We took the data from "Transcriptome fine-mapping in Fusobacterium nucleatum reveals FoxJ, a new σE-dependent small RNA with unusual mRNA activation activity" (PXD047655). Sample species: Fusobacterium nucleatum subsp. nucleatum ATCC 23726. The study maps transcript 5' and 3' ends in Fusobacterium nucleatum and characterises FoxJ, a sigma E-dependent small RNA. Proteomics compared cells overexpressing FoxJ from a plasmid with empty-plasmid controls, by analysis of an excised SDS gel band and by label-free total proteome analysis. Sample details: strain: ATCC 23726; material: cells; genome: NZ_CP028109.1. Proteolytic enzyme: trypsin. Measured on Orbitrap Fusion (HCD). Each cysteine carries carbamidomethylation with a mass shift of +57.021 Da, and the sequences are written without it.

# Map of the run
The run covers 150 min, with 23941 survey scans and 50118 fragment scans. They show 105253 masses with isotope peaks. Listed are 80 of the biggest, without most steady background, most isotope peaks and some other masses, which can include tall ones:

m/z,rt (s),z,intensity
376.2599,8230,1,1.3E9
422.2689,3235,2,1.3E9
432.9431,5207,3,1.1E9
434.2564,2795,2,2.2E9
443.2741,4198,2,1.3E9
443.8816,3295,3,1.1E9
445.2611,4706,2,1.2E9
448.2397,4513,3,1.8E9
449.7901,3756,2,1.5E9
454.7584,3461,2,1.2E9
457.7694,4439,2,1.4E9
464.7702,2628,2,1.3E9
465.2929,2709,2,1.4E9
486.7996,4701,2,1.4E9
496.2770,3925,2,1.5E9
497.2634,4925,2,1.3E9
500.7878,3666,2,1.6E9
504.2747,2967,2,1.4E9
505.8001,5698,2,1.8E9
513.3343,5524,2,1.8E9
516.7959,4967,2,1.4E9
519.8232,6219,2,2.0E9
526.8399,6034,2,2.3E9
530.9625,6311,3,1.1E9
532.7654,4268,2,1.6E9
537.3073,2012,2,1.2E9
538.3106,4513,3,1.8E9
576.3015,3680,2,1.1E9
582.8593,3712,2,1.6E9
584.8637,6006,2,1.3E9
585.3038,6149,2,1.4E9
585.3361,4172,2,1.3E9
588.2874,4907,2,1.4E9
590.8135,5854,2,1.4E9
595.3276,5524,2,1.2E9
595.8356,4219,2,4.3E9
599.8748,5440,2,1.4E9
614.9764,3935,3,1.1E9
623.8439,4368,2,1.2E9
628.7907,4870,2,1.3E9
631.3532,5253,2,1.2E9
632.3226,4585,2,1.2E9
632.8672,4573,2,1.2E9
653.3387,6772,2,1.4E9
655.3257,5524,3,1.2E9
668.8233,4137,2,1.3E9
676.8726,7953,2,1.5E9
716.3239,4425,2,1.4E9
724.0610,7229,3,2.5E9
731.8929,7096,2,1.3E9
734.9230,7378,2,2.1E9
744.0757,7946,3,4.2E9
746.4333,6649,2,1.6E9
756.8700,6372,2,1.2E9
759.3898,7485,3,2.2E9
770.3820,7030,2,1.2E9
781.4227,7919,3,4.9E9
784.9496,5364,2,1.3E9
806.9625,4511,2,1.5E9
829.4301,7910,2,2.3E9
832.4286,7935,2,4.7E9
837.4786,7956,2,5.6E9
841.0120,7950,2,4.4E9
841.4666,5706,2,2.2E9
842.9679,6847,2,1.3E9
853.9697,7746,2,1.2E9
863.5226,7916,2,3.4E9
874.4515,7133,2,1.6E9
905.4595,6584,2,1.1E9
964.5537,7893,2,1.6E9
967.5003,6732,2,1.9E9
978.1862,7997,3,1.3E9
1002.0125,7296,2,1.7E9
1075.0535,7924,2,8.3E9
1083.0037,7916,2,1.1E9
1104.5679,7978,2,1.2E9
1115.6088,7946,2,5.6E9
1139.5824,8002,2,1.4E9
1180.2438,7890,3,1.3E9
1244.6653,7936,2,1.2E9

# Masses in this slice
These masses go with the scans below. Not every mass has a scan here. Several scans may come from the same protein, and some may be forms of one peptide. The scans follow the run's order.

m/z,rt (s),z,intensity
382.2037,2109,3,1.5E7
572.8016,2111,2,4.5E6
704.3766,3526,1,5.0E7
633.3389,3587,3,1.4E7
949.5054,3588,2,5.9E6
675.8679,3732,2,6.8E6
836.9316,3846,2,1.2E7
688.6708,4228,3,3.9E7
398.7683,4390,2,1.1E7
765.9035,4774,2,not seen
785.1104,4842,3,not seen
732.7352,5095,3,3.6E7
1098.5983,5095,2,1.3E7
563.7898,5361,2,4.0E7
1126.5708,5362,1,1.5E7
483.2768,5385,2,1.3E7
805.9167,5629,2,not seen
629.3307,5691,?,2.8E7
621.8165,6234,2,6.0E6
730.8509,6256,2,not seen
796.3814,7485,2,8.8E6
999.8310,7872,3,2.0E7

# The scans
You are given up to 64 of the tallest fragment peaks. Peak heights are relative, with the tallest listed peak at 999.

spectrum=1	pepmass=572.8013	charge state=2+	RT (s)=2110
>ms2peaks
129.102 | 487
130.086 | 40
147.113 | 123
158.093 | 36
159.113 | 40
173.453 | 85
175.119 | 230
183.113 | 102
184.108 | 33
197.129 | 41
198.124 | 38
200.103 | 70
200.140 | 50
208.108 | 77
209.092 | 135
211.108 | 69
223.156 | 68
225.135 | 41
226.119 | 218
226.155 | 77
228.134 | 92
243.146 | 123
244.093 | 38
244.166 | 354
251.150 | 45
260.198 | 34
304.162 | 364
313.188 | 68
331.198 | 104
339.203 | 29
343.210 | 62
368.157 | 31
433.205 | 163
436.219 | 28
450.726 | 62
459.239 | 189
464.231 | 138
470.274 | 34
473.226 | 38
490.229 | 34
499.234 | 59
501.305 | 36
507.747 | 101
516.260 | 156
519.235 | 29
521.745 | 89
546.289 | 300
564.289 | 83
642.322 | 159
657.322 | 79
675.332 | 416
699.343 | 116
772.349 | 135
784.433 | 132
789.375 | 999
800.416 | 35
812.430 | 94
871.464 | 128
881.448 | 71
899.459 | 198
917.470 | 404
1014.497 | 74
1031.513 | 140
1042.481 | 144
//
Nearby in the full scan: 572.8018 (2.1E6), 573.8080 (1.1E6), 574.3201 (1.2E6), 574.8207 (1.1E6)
Possible identities: {"INKNEIEER": "near certain, 99%"}
Source protein: ABC transporter, ATP-binding protein (HMPREF0397_0119, D5RA84)
Peak annotations:
- 789.375: y6
- 675.332: y5
- 917.470: y7
- 304.162: y2
- 546.289: y4
- 175.119: y1
- 899.459: y7-H2O
- 459.239: y7++
- 433.205: y3
- 516.260: y8++
- 1031.513: y8
- 772.349: y6-NH3
- 243.146: internal NK
- 507.747: y8-NH3++
- 228.134: b2
- 564.289: precursor-NH3++
- 657.322: y5-H2O
- 211.108: b2-NH3
- 450.726: y7-NH3++
- 200.140: a2
- 244.093: internal NE
- 158.093: y1-NH3
- 470.274: b4
- 339.203: b3-NH3

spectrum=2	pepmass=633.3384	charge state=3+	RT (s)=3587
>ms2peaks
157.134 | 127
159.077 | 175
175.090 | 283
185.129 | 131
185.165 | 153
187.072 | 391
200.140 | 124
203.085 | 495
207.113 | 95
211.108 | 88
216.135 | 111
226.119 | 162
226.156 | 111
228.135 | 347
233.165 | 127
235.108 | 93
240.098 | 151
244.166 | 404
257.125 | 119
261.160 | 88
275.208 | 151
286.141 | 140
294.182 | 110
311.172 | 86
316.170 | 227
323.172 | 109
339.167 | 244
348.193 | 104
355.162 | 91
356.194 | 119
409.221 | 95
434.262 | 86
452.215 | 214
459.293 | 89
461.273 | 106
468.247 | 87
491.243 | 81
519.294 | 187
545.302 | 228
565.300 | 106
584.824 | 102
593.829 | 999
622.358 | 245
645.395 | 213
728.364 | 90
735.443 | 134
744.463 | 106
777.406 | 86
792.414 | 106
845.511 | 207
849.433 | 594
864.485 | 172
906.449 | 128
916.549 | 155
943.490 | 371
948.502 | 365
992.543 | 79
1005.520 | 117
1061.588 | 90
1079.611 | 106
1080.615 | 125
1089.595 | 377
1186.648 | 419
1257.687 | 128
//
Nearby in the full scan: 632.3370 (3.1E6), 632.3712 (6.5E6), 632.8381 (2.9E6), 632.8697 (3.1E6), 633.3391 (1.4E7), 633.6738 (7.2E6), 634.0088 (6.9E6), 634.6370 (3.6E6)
Possible identities: {"GEVQQVAPPQEIYSKPK": "near certain, 99%"}
Source protein: ABC transporter, ATP-binding protein (HMPREF0397_0119, D5RA84)
Peak annotations:
- 593.829: y10++
- 1186.648: y10
- 244.166: y2
- 187.072: b2
- 1089.595: y9
- 622.358: y5
- 545.302: y9++
- 452.215: internal PPQE
- 159.077: a2
- 864.485: y7
- 286.141: b3
- 735.443: y6
- 1257.687: y11
- 356.194: internal VQQ
- 226.156: y2-H2O
- 323.172: internal PPQ
- 565.300: internal PPQEI
- 584.824: y10-H2O++
- 355.162: internal PQE
- 728.364: internal PPQEIY
- 459.293: y4
- 468.247: internal PQEI
- 992.543: y8
Likely co-fragmented peptide: LAYATVAIADKK (2+), giving b2 185.129, y2 275.208, b3 348.193, y4 461.273, y6 645.395, y7 744.463, y8 845.511, y9 916.549, y10 1079.611

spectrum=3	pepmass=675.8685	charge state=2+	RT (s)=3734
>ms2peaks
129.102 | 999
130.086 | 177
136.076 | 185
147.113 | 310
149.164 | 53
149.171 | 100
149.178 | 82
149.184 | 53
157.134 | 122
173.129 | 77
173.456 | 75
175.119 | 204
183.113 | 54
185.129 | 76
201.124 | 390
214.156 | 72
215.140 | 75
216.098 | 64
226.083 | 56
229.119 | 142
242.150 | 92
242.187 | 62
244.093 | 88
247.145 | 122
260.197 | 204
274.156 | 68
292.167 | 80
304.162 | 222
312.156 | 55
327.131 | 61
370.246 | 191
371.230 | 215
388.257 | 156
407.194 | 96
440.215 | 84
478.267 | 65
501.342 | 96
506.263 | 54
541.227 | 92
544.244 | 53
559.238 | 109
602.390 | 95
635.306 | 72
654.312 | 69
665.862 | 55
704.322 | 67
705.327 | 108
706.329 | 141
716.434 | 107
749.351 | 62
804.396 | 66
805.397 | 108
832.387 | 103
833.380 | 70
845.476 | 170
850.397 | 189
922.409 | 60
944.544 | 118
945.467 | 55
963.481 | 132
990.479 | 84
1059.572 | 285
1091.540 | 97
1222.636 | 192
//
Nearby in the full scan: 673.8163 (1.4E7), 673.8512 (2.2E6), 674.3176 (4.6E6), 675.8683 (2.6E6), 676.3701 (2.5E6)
Possible identities: {"KYDVENTIQIK": "near certain, 99%"}
Source protein: CbiG (HMPREF0397_0029, D5R9Z4)
Peak annotations:
- 129.102: y1-H2O
- 201.124: internal VE-CO
- 147.113: y1
- 1059.572: y9
- 371.230: y3-NH3
- 260.197: y2
- 1222.636: y10
- 370.246: y3-H2O
- 850.397: b7
- 136.076: imm Y
- 130.086: y1-NH3
- 845.476: y7
- 388.257: y3
- 229.119: internal VE
- 963.481: b8
- 944.544: y8
- 716.434: y6
- 832.387: b7-H2O
- 1091.540: b9
- 407.194: b3
- 501.342: y4
- 602.390: y5
- 242.150: internal IQ
- 244.093: internal EN
- 292.167: b2
- 215.140: internal TI
- 635.306: b5
- 214.156: internal IQ-CO
- 274.156: b2-H2O
- 478.267: a4
- 216.098: internal NT
- 242.187: y2-H2O
- 749.351: b6
- 226.083: internal EN-H2O
- 945.467: b8-H2O
- 506.263: b4

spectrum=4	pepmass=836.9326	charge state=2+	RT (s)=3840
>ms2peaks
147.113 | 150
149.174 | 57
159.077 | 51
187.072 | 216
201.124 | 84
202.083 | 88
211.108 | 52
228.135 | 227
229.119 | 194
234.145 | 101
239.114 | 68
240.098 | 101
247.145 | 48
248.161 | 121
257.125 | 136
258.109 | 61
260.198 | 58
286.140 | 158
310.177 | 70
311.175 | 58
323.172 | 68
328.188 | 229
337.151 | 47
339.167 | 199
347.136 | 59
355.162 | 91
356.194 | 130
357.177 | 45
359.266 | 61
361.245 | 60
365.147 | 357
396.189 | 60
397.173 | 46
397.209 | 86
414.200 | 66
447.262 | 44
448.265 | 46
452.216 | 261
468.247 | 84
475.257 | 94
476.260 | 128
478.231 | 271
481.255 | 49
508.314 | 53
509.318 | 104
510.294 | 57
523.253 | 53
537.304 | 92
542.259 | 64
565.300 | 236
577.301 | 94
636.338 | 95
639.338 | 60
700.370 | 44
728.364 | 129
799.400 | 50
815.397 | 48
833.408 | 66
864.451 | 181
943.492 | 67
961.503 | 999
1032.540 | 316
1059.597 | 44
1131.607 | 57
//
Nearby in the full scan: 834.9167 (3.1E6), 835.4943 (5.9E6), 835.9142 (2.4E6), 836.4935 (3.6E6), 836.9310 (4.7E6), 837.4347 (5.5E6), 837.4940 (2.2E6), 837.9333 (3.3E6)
Compared with scan 2, this peptide measures about 225.14 Da lighter. Recurring here: scan 2's b2 and b3. Moved by the same mass: scan 2's y4 to 234.145 (y2 here), y5 to 397.209 (y3 here), y6 to 510.294 (y4 here), y7 to 639.338 (y5 here), y9 to 864.451 (y7 here).
Possible identities: {"GEVQQVAPPQEIYSK": "near certain, 99%"}
Source protein: ABC transporter, ATP-binding protein (HMPREF0397_0119, D5RA84)
Peak annotations:
- 961.503: y8
- 1032.540: y9
- 452.216: internal PPQE
- 565.300: internal PPQEI
- 187.072: b2
- 339.167: internal EVQ-H2O
- 864.451: y7
- 286.140: b3
- 147.113: y1
- 356.194: internal VQQ
- 728.364: internal PPQEIY
- 234.145: y2
- 355.162: internal PQE
- 397.209: y3
- 468.247: internal PQEI
- 323.172: internal PPQ
- 943.492: y8-H2O
- 414.200: b4
- 542.259: b5
- 396.189: b4-H2O
- 639.338: y5
- 510.294: y4
- 1131.607: y10
- 159.077: a2
- 481.255: y8++
- 337.151: internal PQE-H2O
- 397.173: b4-NH3
- 357.177: internal EVQ

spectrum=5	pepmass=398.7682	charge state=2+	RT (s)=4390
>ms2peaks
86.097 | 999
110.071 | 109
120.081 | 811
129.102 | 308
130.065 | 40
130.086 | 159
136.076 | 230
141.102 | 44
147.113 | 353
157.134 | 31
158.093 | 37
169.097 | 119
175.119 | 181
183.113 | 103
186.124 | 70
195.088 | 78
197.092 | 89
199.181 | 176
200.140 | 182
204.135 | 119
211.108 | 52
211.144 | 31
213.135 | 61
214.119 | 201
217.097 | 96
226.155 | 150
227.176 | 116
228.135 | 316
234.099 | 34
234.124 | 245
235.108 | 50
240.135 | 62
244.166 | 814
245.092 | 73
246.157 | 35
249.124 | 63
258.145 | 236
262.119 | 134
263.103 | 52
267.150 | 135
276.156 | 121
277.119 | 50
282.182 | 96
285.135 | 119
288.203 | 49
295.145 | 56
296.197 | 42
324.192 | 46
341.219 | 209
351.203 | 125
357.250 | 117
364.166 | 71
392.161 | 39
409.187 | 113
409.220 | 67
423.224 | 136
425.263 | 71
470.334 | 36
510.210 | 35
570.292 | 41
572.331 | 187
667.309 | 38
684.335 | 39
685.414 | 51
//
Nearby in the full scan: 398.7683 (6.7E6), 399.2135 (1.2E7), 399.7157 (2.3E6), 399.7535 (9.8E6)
Possible identities: {"VNILLPK": "near certain, 99%"}
Source protein: CbiG (HMPREF0397_0029, D5R9Z4)
Peak annotations:
- 86.097: imm L/I
- 244.166: y2
- 147.113: y1
- 129.102: y1-H2O
- 341.219: internal NIL
- 214.119: b2
- 130.086: y1-NH3
- 226.155: y2-H2O
- 357.250: y3
- 197.092: b2-NH3
- 186.124: a2
- 470.334: y4

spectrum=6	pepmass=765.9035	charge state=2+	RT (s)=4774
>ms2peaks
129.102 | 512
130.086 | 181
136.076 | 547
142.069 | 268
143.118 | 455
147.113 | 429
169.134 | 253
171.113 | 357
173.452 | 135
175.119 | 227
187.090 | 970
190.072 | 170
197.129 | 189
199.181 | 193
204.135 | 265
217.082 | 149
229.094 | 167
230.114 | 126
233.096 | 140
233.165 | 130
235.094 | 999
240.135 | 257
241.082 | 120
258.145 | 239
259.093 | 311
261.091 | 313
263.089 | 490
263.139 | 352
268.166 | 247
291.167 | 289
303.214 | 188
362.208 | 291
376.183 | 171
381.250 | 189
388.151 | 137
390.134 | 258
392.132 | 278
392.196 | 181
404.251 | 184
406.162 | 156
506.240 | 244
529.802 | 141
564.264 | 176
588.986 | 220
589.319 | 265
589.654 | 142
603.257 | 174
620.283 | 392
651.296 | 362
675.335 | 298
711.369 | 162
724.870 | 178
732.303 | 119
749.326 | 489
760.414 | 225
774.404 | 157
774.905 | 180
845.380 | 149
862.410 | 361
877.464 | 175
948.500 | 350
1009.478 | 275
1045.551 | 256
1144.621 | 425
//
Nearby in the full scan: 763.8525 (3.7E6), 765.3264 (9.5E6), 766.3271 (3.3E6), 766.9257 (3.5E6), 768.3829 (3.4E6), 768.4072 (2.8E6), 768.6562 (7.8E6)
Possible identities: {"AVSEPVALLSSTGN[Deamidated]GK": "very likely, 95%"}
Source protein: CbiG (HMPREF0397_0029, D5R9Z4)
Peak annotations:
- 129.102: y1-H2O
- 143.118: a2
- 147.113: y1
- 1144.621: y12
- 651.296: y7
- 171.113: b2
- 948.500: y10
- 204.135: y2
- 240.135: b3-H2O
- 268.166: internal PVA
- 258.145: b3
- 381.250: internal PVAL
- 130.086: y1-NH3
- 564.264: y6
- 877.464: y9
- 376.183: y4

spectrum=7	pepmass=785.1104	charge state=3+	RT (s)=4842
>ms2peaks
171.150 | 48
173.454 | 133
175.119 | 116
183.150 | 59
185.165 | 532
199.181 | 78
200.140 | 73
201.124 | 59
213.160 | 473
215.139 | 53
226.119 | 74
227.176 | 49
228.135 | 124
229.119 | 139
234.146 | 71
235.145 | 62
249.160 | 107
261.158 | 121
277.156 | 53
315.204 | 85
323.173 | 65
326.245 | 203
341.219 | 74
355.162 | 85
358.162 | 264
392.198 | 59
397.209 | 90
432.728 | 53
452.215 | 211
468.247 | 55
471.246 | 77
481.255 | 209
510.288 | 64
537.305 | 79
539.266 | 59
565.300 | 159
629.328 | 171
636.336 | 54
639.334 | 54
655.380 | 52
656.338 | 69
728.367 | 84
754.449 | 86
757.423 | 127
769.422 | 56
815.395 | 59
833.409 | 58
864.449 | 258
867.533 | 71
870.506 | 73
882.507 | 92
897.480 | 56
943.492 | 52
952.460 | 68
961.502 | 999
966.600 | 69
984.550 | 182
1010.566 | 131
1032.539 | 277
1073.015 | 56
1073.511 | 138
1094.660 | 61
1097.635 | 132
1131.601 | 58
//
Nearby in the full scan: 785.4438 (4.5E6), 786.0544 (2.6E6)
Compared with scan 4, this peptide measures about 680.46 Da heavier. Recurring here: that scan's y3, y4, y5, y7, y8, y8++, y9 and y10. Shifted by that mass: that scan's b2 to 867.533 (b8 here), b3 to 966.600 (b9 here), b4 to 1094.660 (b10 here).
Possible identities: {"IVLINKGEVQQVAPPQEIYSK": "near certain, 99%"}
Source protein: ABC transporter, ATP-binding protein (HMPREF0397_0119, D5RA84)
Peak annotations:
- 961.502: y8
- 185.165: a2
- 213.160: b2
- 1032.539: y9
- 864.449: y7
- 452.215: internal PPQE
- 481.255: y8++
- 326.245: b3
- 565.300: internal PPQEI
- 229.119: internal EV
- 228.135: internal IN
- 249.160: internal IY-CO
- 397.209: y3
- 355.162: internal PQE
- 728.367: internal PPQEIY
- 199.181: internal LI-CO
- 341.219: internal LIN
- 226.119: internal PQ
- 200.140: internal IN-CO
- 234.146: y2
- 867.533: b8
- 966.600: b9
- 323.173: internal PPQ
- 510.288: y4
- 1094.660: b10
- 201.124: internal EV-CO
- 1131.601: y10
- 468.247: internal PQEI
- 639.334: y5
- 277.156: internal IY
- 432.728: y7++
- 943.492: y8-H2O
- 227.176: internal LI

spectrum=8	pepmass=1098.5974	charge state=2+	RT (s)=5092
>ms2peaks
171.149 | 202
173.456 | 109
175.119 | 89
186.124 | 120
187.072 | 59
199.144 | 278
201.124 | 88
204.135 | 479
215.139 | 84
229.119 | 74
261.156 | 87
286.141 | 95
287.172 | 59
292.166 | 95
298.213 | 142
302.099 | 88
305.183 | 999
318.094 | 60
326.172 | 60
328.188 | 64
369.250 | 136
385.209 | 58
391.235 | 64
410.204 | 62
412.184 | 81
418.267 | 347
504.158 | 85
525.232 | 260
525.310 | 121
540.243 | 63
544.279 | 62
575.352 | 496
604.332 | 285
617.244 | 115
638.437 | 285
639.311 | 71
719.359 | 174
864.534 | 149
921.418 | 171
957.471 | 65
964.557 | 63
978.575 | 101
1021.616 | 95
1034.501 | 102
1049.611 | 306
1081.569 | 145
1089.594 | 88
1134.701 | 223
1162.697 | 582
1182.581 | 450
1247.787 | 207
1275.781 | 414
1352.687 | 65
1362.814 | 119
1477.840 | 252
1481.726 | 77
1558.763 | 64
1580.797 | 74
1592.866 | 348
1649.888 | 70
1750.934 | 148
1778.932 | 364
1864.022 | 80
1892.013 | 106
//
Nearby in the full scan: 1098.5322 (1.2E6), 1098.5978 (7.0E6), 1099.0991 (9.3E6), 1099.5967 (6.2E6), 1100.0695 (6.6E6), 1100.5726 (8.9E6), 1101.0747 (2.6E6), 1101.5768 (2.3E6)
Possible identities: {"VVVAIRPENAILSDDGEITGK": "near certain, 99%"}
Source protein: ABC transporter, ATP-binding protein (HMPREF0397_0119, D5RA84)
Peak annotations:
- 305.183: y3
- 1162.697: b11
- 204.135: y2
- 1275.781: b12
- 1778.932: b17
- 1592.866: b15
- 418.267: y4
- 1049.611: b10
- 604.332: y6
- 638.437: b6
- 199.144: b2
- 1477.840: b14
- 1134.701: a11
- 1247.787: a12
- 171.149: a2
- 719.359: y7
- 921.418: y9
- 864.534: b8
- 1750.934: a17
- 298.213: b3
- 369.250: b4
- 525.310: b10++
- 186.124: y2-H2O
- 1362.814: b13
- 1892.013: b18
- 1034.501: y10
- 978.575: b9
- 1021.616: a10
- 201.124: internal LS
- 302.099: internal DGE
- 1089.594: precursor-H2O++
- 215.139: internal IT
- 412.184: internal PENA
- 1864.022: a18
- 1649.888: b16
- 1558.763: y15
- 318.094: internal SDD
- 187.072: internal GE
- 287.172: y3-H2O

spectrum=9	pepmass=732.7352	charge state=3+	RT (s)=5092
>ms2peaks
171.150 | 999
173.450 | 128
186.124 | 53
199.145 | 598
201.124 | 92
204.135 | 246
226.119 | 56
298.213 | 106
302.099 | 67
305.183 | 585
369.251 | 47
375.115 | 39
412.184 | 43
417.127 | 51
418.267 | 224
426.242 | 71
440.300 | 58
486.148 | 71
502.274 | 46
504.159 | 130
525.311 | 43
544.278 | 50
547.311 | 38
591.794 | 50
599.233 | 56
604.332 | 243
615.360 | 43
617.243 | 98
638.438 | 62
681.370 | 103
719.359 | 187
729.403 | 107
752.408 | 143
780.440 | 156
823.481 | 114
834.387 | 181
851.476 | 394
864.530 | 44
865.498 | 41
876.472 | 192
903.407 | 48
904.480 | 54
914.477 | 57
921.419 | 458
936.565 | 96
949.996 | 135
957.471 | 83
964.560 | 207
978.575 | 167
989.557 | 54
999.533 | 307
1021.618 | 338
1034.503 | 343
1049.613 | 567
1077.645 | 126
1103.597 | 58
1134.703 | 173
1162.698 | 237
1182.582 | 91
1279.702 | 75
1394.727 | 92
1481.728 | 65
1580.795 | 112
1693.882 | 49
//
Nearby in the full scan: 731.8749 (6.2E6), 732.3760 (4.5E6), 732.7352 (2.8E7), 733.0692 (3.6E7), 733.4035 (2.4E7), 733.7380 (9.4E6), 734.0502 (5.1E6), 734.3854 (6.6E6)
Same neutral mass as scan 8, at another charge and at about the same time. The peaks in common include that scan's b11, y2, y3, y4, y6, y7, y9 and y10.
Possible identities: {"VVVAIRPENAILSDDGEITGK": "near certain, 99%"}
Source protein: ABC transporter, ATP-binding protein (HMPREF0397_0119, D5RA84)
Peak annotations:
- 171.150: a2
- 199.145: b2
- 305.183: y3
- 1049.613: b10
- 921.419: y9
- 1034.503: y10
- 1021.618: a10
- 999.533: y19++
- 204.135: y2
- 604.332: y6
- 1162.698: b11
- 418.267: y4
- 719.359: y7
- 834.387: y8
- 1134.703: a11
- 978.575: b9
- 949.996: y18++
- 298.213: b3
- 201.124: y4-NH3++
- 302.099: internal DGE
- 638.438: b6
- 440.300: internal VAIR
- 914.477: y17++
- 186.124: y2-H2O
- 417.127: internal DDGE
- 903.407: y9-H2O
- 369.251: b4
- 864.530: b8
- 525.311: b10++
- 412.184: internal PENA
- 375.115: internal SDDG
- 547.311: y5
Likely co-fragmented peptide: YKVEVVEGIPQGEQVSFYK (3+), giving y4 544.278, b8 904.480, y8 957.471, y10 1182.582, y13 1481.728, y14 1580.795

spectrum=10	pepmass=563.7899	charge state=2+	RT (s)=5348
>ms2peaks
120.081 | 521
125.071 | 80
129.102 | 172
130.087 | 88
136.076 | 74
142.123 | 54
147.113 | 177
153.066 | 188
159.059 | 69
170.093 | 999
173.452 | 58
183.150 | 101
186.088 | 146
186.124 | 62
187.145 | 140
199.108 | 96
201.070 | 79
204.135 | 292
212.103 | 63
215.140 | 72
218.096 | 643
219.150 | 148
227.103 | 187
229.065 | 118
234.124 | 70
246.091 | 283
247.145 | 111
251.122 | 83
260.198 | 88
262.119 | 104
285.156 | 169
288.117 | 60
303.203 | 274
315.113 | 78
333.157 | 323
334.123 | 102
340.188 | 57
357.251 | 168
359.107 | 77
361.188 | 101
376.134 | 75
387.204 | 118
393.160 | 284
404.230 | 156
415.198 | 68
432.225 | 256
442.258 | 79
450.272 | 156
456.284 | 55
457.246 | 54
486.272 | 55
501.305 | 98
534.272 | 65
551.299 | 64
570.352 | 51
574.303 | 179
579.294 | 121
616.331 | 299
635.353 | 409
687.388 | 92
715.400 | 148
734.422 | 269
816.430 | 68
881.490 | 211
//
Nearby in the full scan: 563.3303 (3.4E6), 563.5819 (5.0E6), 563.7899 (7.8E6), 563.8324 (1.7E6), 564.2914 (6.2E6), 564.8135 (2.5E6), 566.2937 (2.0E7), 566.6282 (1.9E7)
Possible identities: {"NMFVANFVGK": "near certain, 99%"}
Source protein: ABC transporter, ATP-binding protein (HMPREF0397_0119, D5RA84)
Peak annotations:
- 218.096: a2
- 120.081: imm F
- 635.353: y6
- 333.157: internal ANF
- 204.135: y2
- 393.160: b3
- 246.091: b2
- 303.203: y3
- 734.422: y7
- 432.225: internal FVAN
- 881.490: y8
- 147.113: y1
- 129.102: y1-H2O
- 285.156: internal VAN
- 450.272: y4
- 229.065: b2-NH3
- 361.188: internal NFV
- 130.087: y1-NH3
- 376.134: b3-NH3
- 186.124: y2-H2O

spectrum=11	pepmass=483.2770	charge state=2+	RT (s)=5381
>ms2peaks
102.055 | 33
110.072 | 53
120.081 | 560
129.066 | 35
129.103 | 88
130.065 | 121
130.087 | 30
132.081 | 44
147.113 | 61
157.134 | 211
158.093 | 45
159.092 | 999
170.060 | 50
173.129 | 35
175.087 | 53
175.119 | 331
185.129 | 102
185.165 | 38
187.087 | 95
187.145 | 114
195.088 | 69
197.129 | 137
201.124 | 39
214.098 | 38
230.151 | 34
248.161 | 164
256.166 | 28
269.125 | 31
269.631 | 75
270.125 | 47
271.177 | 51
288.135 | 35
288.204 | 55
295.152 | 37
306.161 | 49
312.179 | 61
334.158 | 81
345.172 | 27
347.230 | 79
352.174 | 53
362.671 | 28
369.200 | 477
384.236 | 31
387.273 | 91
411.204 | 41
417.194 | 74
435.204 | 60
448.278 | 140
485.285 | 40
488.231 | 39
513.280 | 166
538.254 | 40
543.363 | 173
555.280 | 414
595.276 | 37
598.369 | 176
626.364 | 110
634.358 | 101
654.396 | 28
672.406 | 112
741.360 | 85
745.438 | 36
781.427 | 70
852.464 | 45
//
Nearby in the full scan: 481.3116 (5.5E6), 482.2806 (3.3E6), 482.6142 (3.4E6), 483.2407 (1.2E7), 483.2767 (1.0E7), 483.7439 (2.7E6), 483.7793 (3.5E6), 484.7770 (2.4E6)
Possible identities: {"LAFWTVTK": "near certain, 99%"}
Source protein: CbiG (HMPREF0397_0029, D5R9Z4)
Peak annotations:
- 159.092: imm W
- 120.081: imm F
- 157.134: a2
- 248.161: y2
- 448.278: y4
- 185.129: b2
- 634.358: y5
- 129.103: y1-H2O
- 347.230: y3
- 417.194: internal FWT-H2O
- 781.427: y6
- 147.113: y1
- 435.204: internal FWT
- 852.464: y7
- 230.151: y2-H2O
- 130.087: y1-NH3
Likely co-fragmented peptide: ERVQLFEGVVIR (3+), giving y1 175.119, y2 288.204, y3 387.273, b4 513.280, y5 543.363, b5 626.364, y6 672.406

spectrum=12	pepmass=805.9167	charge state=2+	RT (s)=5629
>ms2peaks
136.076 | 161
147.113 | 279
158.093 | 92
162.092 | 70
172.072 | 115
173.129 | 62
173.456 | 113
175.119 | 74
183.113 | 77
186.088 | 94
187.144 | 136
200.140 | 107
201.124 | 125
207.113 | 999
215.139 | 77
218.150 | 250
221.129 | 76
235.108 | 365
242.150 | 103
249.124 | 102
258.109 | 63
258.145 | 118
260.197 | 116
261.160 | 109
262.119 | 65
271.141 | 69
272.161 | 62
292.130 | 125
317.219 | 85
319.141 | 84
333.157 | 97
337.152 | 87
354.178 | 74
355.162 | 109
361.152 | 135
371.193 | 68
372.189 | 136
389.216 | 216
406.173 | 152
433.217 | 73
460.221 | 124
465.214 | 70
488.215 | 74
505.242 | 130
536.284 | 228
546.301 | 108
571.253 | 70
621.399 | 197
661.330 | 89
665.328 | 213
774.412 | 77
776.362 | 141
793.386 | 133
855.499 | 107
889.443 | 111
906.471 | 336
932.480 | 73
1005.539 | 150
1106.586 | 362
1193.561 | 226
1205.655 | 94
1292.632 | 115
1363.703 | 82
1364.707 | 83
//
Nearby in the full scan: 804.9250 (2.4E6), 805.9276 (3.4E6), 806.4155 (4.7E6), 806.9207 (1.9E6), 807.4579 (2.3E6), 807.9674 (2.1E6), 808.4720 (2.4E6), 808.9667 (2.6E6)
Possible identities: {"SFGNVTVLQEFNQK": "near certain, 99%"}
Source protein: ABC transporter, ATP-binding protein (HMPREF0397_0119, D5RA84)
Peak annotations:
- 207.113: a2
- 235.108: b2
- 1106.586: y9
- 906.471: y7
- 147.113: y1
- 536.284: y4
- 389.216: y3
- 665.328: y5
- 406.173: b4
- 1005.539: y8
- 776.362: y6-NH3
- 372.189: y3-NH3
- 793.386: y6
- 505.242: b5
- 201.124: internal VT
- 292.130: b3
- 258.145: y2-NH3
- 172.072: internal GN
- 889.443: y7-NH3
- 242.150: internal LQ
- 1205.655: y10
- 319.141: internal FGN
- 183.113: internal VT-H2O
- 488.215: b5-NH3
- 271.141: internal GNV
- 371.193: internal LQE
- 262.119: internal FN
- 258.109: internal QE
- 173.129: internal VT-CO

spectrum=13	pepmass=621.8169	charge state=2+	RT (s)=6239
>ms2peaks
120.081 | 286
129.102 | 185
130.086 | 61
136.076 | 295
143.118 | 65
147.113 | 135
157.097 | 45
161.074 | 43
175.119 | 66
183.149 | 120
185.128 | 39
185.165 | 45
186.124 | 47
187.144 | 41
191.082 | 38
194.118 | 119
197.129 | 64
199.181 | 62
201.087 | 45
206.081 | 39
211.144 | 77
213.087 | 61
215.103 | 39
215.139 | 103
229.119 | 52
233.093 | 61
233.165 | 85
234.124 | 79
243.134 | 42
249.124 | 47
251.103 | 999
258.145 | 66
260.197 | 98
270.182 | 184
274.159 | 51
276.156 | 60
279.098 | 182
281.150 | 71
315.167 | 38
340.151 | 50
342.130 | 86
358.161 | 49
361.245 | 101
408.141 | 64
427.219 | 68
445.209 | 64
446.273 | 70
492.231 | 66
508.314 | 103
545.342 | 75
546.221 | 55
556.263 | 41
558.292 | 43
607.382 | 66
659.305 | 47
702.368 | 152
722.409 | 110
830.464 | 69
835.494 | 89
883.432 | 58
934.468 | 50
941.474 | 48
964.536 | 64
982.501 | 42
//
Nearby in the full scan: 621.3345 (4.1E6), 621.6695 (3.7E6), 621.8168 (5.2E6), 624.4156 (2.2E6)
Possible identities: {"DYEIDVFTLK": "near certain, 99%"}
Source protein: CbiG (HMPREF0397_0029, D5R9Z4)
Peak annotations:
- 251.103: a2
- 136.076: imm Y
- 120.081: imm F
- 129.102: y1-H2O
- 279.098: b2
- 147.113: y1
- 722.409: y6
- 508.314: y4
- 215.139: internal TL
- 361.245: y3
- 260.197: y2
- 835.494: y7
- 607.382: y5
- 964.536: y8
- 408.141: b3
- 197.129: internal TL-H2O
- 130.086: y1-NH3
- 229.119: internal ID
- 340.151: internal EID-H2O
- 358.161: internal EID
- 249.124: internal FT
- 243.134: internal EI
- 187.144: internal TL-CO
- 215.103: internal DV

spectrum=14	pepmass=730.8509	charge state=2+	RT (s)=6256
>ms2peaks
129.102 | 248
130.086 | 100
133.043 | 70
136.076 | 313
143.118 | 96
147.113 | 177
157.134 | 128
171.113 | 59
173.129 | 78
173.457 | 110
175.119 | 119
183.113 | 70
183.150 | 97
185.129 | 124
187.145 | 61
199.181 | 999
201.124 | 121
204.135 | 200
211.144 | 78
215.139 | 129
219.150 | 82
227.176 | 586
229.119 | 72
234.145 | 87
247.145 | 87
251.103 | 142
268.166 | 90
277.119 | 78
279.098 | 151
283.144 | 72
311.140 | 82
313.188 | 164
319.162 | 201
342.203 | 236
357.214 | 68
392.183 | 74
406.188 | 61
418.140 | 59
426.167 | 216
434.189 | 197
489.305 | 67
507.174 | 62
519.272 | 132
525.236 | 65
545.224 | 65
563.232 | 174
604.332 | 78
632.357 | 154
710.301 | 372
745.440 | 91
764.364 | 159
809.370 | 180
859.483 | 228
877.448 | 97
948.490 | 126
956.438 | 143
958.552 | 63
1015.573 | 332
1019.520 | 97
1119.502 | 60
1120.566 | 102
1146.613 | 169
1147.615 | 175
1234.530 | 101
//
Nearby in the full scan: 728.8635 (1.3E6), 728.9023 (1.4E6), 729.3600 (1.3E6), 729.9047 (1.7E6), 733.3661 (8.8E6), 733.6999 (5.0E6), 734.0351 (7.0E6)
Possible identities: {"ILDYFVFEDDGK": "near certain, 99%"}
Source protein: ABC transporter, ATP-binding protein (HMPREF0397_0119, D5RA84)
Peak annotations:
- 199.181: a2
- 227.176: b2
- 710.301: y6
- 136.076: imm Y
- 129.102: y1-H2O
- 342.203: b3
- 426.167: internal DYF
- 319.162: y3
- 204.135: y2
- 434.189: y4
- 809.370: y7
- 147.113: y1
- 563.232: y5
- 279.098: internal DY
- 956.438: y8
- 251.103: internal DY-CO
- 201.124: internal LD-CO
- 1234.530: y10
- 130.086: y1-NH3
- 247.145: internal FV
- 219.150: internal FV-CO
- 311.140: internal YF
- 277.119: internal FE
- 392.183: internal LDY
- 283.144: internal YF-CO
- 229.119: internal LD
- 525.236: internal DYFV
- 545.224: y5-H2O
- 507.174: internal FEDD
- 1119.502: y9

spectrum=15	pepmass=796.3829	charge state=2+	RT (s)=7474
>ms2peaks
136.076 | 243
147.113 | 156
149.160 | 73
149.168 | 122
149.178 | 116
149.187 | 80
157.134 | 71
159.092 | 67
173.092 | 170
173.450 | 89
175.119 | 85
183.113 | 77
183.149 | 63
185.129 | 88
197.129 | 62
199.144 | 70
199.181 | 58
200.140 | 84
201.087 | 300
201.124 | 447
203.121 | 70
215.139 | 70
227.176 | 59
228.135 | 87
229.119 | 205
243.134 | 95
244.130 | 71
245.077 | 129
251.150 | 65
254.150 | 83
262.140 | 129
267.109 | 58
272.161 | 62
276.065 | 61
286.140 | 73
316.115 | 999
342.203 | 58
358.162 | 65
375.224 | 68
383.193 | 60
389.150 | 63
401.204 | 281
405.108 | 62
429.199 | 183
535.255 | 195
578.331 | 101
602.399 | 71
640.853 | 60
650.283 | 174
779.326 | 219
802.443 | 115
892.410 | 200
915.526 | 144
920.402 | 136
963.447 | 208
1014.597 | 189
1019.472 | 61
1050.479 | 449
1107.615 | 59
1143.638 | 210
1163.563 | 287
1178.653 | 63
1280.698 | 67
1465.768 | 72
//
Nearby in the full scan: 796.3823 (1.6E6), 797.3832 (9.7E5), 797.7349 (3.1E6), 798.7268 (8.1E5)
Possible identities: {"AEDILSAIEDCLDK": "near certain, 99%"}
Source protein: CbiG (HMPREF0397_0029, D5R9Z4)
Peak annotations:
- 316.115: b3
- 1050.479: y9
- 201.124: internal LS
- 201.087: b2
- 1163.563: y10
- 401.204: a4
- 779.326: y6
- 963.447: y8
- 229.119: internal DI
- 892.410: y7
- 535.255: y4
- 429.199: b4
- 650.283: y5
- 173.092: a2
- 147.113: y1
- 245.077: internal ED
- 262.140: y2
- 243.134: internal IE
- 185.129: internal AI
- 254.150: internal LSA-H2O
- 183.113: internal LS-H2O
- 244.130: y2-H2O
- 157.134: internal AI-CO
- 215.139: internal IE-CO
- 375.224: y3
- 358.162: internal EDI
- 389.150: internal DCL
- 405.108: internal EDC
- 272.161: internal LSA
- 276.065: internal DC
- 227.176: internal IL
- 199.181: internal IL-CO
- 342.203: internal DIL

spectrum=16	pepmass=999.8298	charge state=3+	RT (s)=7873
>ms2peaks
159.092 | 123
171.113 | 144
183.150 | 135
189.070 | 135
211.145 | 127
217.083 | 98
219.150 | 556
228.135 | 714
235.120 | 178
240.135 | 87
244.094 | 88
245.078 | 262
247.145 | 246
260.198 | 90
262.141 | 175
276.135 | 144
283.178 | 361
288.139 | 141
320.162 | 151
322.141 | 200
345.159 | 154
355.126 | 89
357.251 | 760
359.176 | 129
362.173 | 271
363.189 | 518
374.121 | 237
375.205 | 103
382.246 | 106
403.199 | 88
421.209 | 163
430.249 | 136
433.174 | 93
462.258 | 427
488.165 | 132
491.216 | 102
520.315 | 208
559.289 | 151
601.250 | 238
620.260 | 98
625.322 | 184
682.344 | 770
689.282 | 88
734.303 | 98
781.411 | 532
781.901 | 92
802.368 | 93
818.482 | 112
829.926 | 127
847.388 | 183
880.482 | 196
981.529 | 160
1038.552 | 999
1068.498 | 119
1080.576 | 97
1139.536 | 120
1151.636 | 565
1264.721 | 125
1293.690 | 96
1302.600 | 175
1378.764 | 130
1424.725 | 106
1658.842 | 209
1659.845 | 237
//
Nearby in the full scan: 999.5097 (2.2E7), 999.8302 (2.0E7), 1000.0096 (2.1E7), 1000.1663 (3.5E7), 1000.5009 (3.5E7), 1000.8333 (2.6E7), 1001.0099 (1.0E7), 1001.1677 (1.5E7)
Possible identities: {"GIGMVFQSYAVWPHMNVFDNIAYPLK": "very likely, 90%"}
Source protein: ABC transporter, ATP-binding protein (HMPREF0397_0119, D5RA84)
Peak annotations:
- 357.251: y3
- 228.135: b3
- 1659.845: y14 M+1
- 1658.842: y14
- 520.315: y4
- 322.141: internal SYA
- 421.209: internal SYAV
- 345.159: internal MNV
- 171.113: b2
- 288.139: internal GMV
- 359.176: b4
- 829.926: y14++
- 159.092: imm W
- 818.482: y7
- 1424.725: y12
- 375.205: internal VFQ
- 1080.576: y9
- 1293.690: y11
- 260.198: y2
Likely co-fragmented peptide: FVDEENLLGTVVGYVTDK (2+), giving b2 247.145, y2 262.141, b3 362.173, y3 363.189, y4 462.258, b4 491.216, b5 620.260, y5 625.322, y6 682.344, b6 734.303, y7 781.411, b7 847.388, y8 880.482, y9 981.529, y10 1038.552, y11 1151.636, y12 1264.721, y13 1378.764

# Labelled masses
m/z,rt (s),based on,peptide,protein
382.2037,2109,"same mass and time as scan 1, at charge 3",INKNEIEER,"ABC transporter, ATP-binding protein (D5RA84)"
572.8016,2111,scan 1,INKNEIEER,"ABC transporter, ATP-binding protein (D5RA84)"
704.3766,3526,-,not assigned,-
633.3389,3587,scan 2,GEVQQVAPPQEIYSKPK,"ABC transporter, ATP-binding protein (D5RA84)"
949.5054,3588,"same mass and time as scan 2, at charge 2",GEVQQVAPPQEIYSKPK,"ABC transporter, ATP-binding protein (D5RA84)"
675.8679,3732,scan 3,KYDVENTIQIK,CbiG (D5R9Z4)
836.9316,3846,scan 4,GEVQQVAPPQEIYSK,"ABC transporter, ATP-binding protein (D5RA84)"
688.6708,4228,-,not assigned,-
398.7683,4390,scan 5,VNILLPK,CbiG (D5R9Z4)
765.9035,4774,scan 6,AVSEPVALLSSTGN[Deamidated]GK,CbiG (D5R9Z4)
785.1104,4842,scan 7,IVLINKGEVQQVAPPQEIYSK,"ABC transporter, ATP-binding protein (D5RA84)"
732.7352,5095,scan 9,VVVAIRPENAILSDDGEITGK,"ABC transporter, ATP-binding protein (D5RA84)"
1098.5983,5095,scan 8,VVVAIRPENAILSDDGEITGK,"ABC transporter, ATP-binding protein (D5RA84)"
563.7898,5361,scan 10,NMFVANFVGK,"ABC transporter, ATP-binding protein (D5RA84)"
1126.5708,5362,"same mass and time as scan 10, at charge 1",NMFVANFVGK,"ABC transporter, ATP-binding protein (D5RA84)"
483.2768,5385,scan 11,LAFWTVTK,CbiG (D5R9Z4)
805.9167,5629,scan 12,SFGNVTVLQEFNQK,"ABC transporter, ATP-binding protein (D5RA84)"
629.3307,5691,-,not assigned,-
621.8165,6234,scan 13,DYEIDVFTLK,CbiG (D5R9Z4)
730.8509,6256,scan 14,ILDYFVFEDDGK,"ABC transporter, ATP-binding protein (D5RA84)"
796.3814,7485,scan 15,AEDILSAIEDCLDK,CbiG (D5R9Z4)
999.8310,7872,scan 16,GIGMVFQSYAVWPHMNVFDNIAYPLK,"ABC transporter, ATP-binding protein (D5RA84)"

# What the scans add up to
- Scans 1, 2, 4, 7, 8, 9, 10, 12, 14 and 16: 9 peptides of ABC transporter, ATP-binding protein (HMPREF0397_0119, D5RA84). These scans cover residues 12-25, 80-105, 109-117, 208-240, 273-293 and 338-349 of its 356 residues.
- Scans 3, 5, 6, 11, 13 and 15: 6 peptides of CbiG (HMPREF0397_0029, D5R9Z4). These scans cover residues 3-10, 29-49, 171-177, 221-234 and 297-312 of its 337 residues.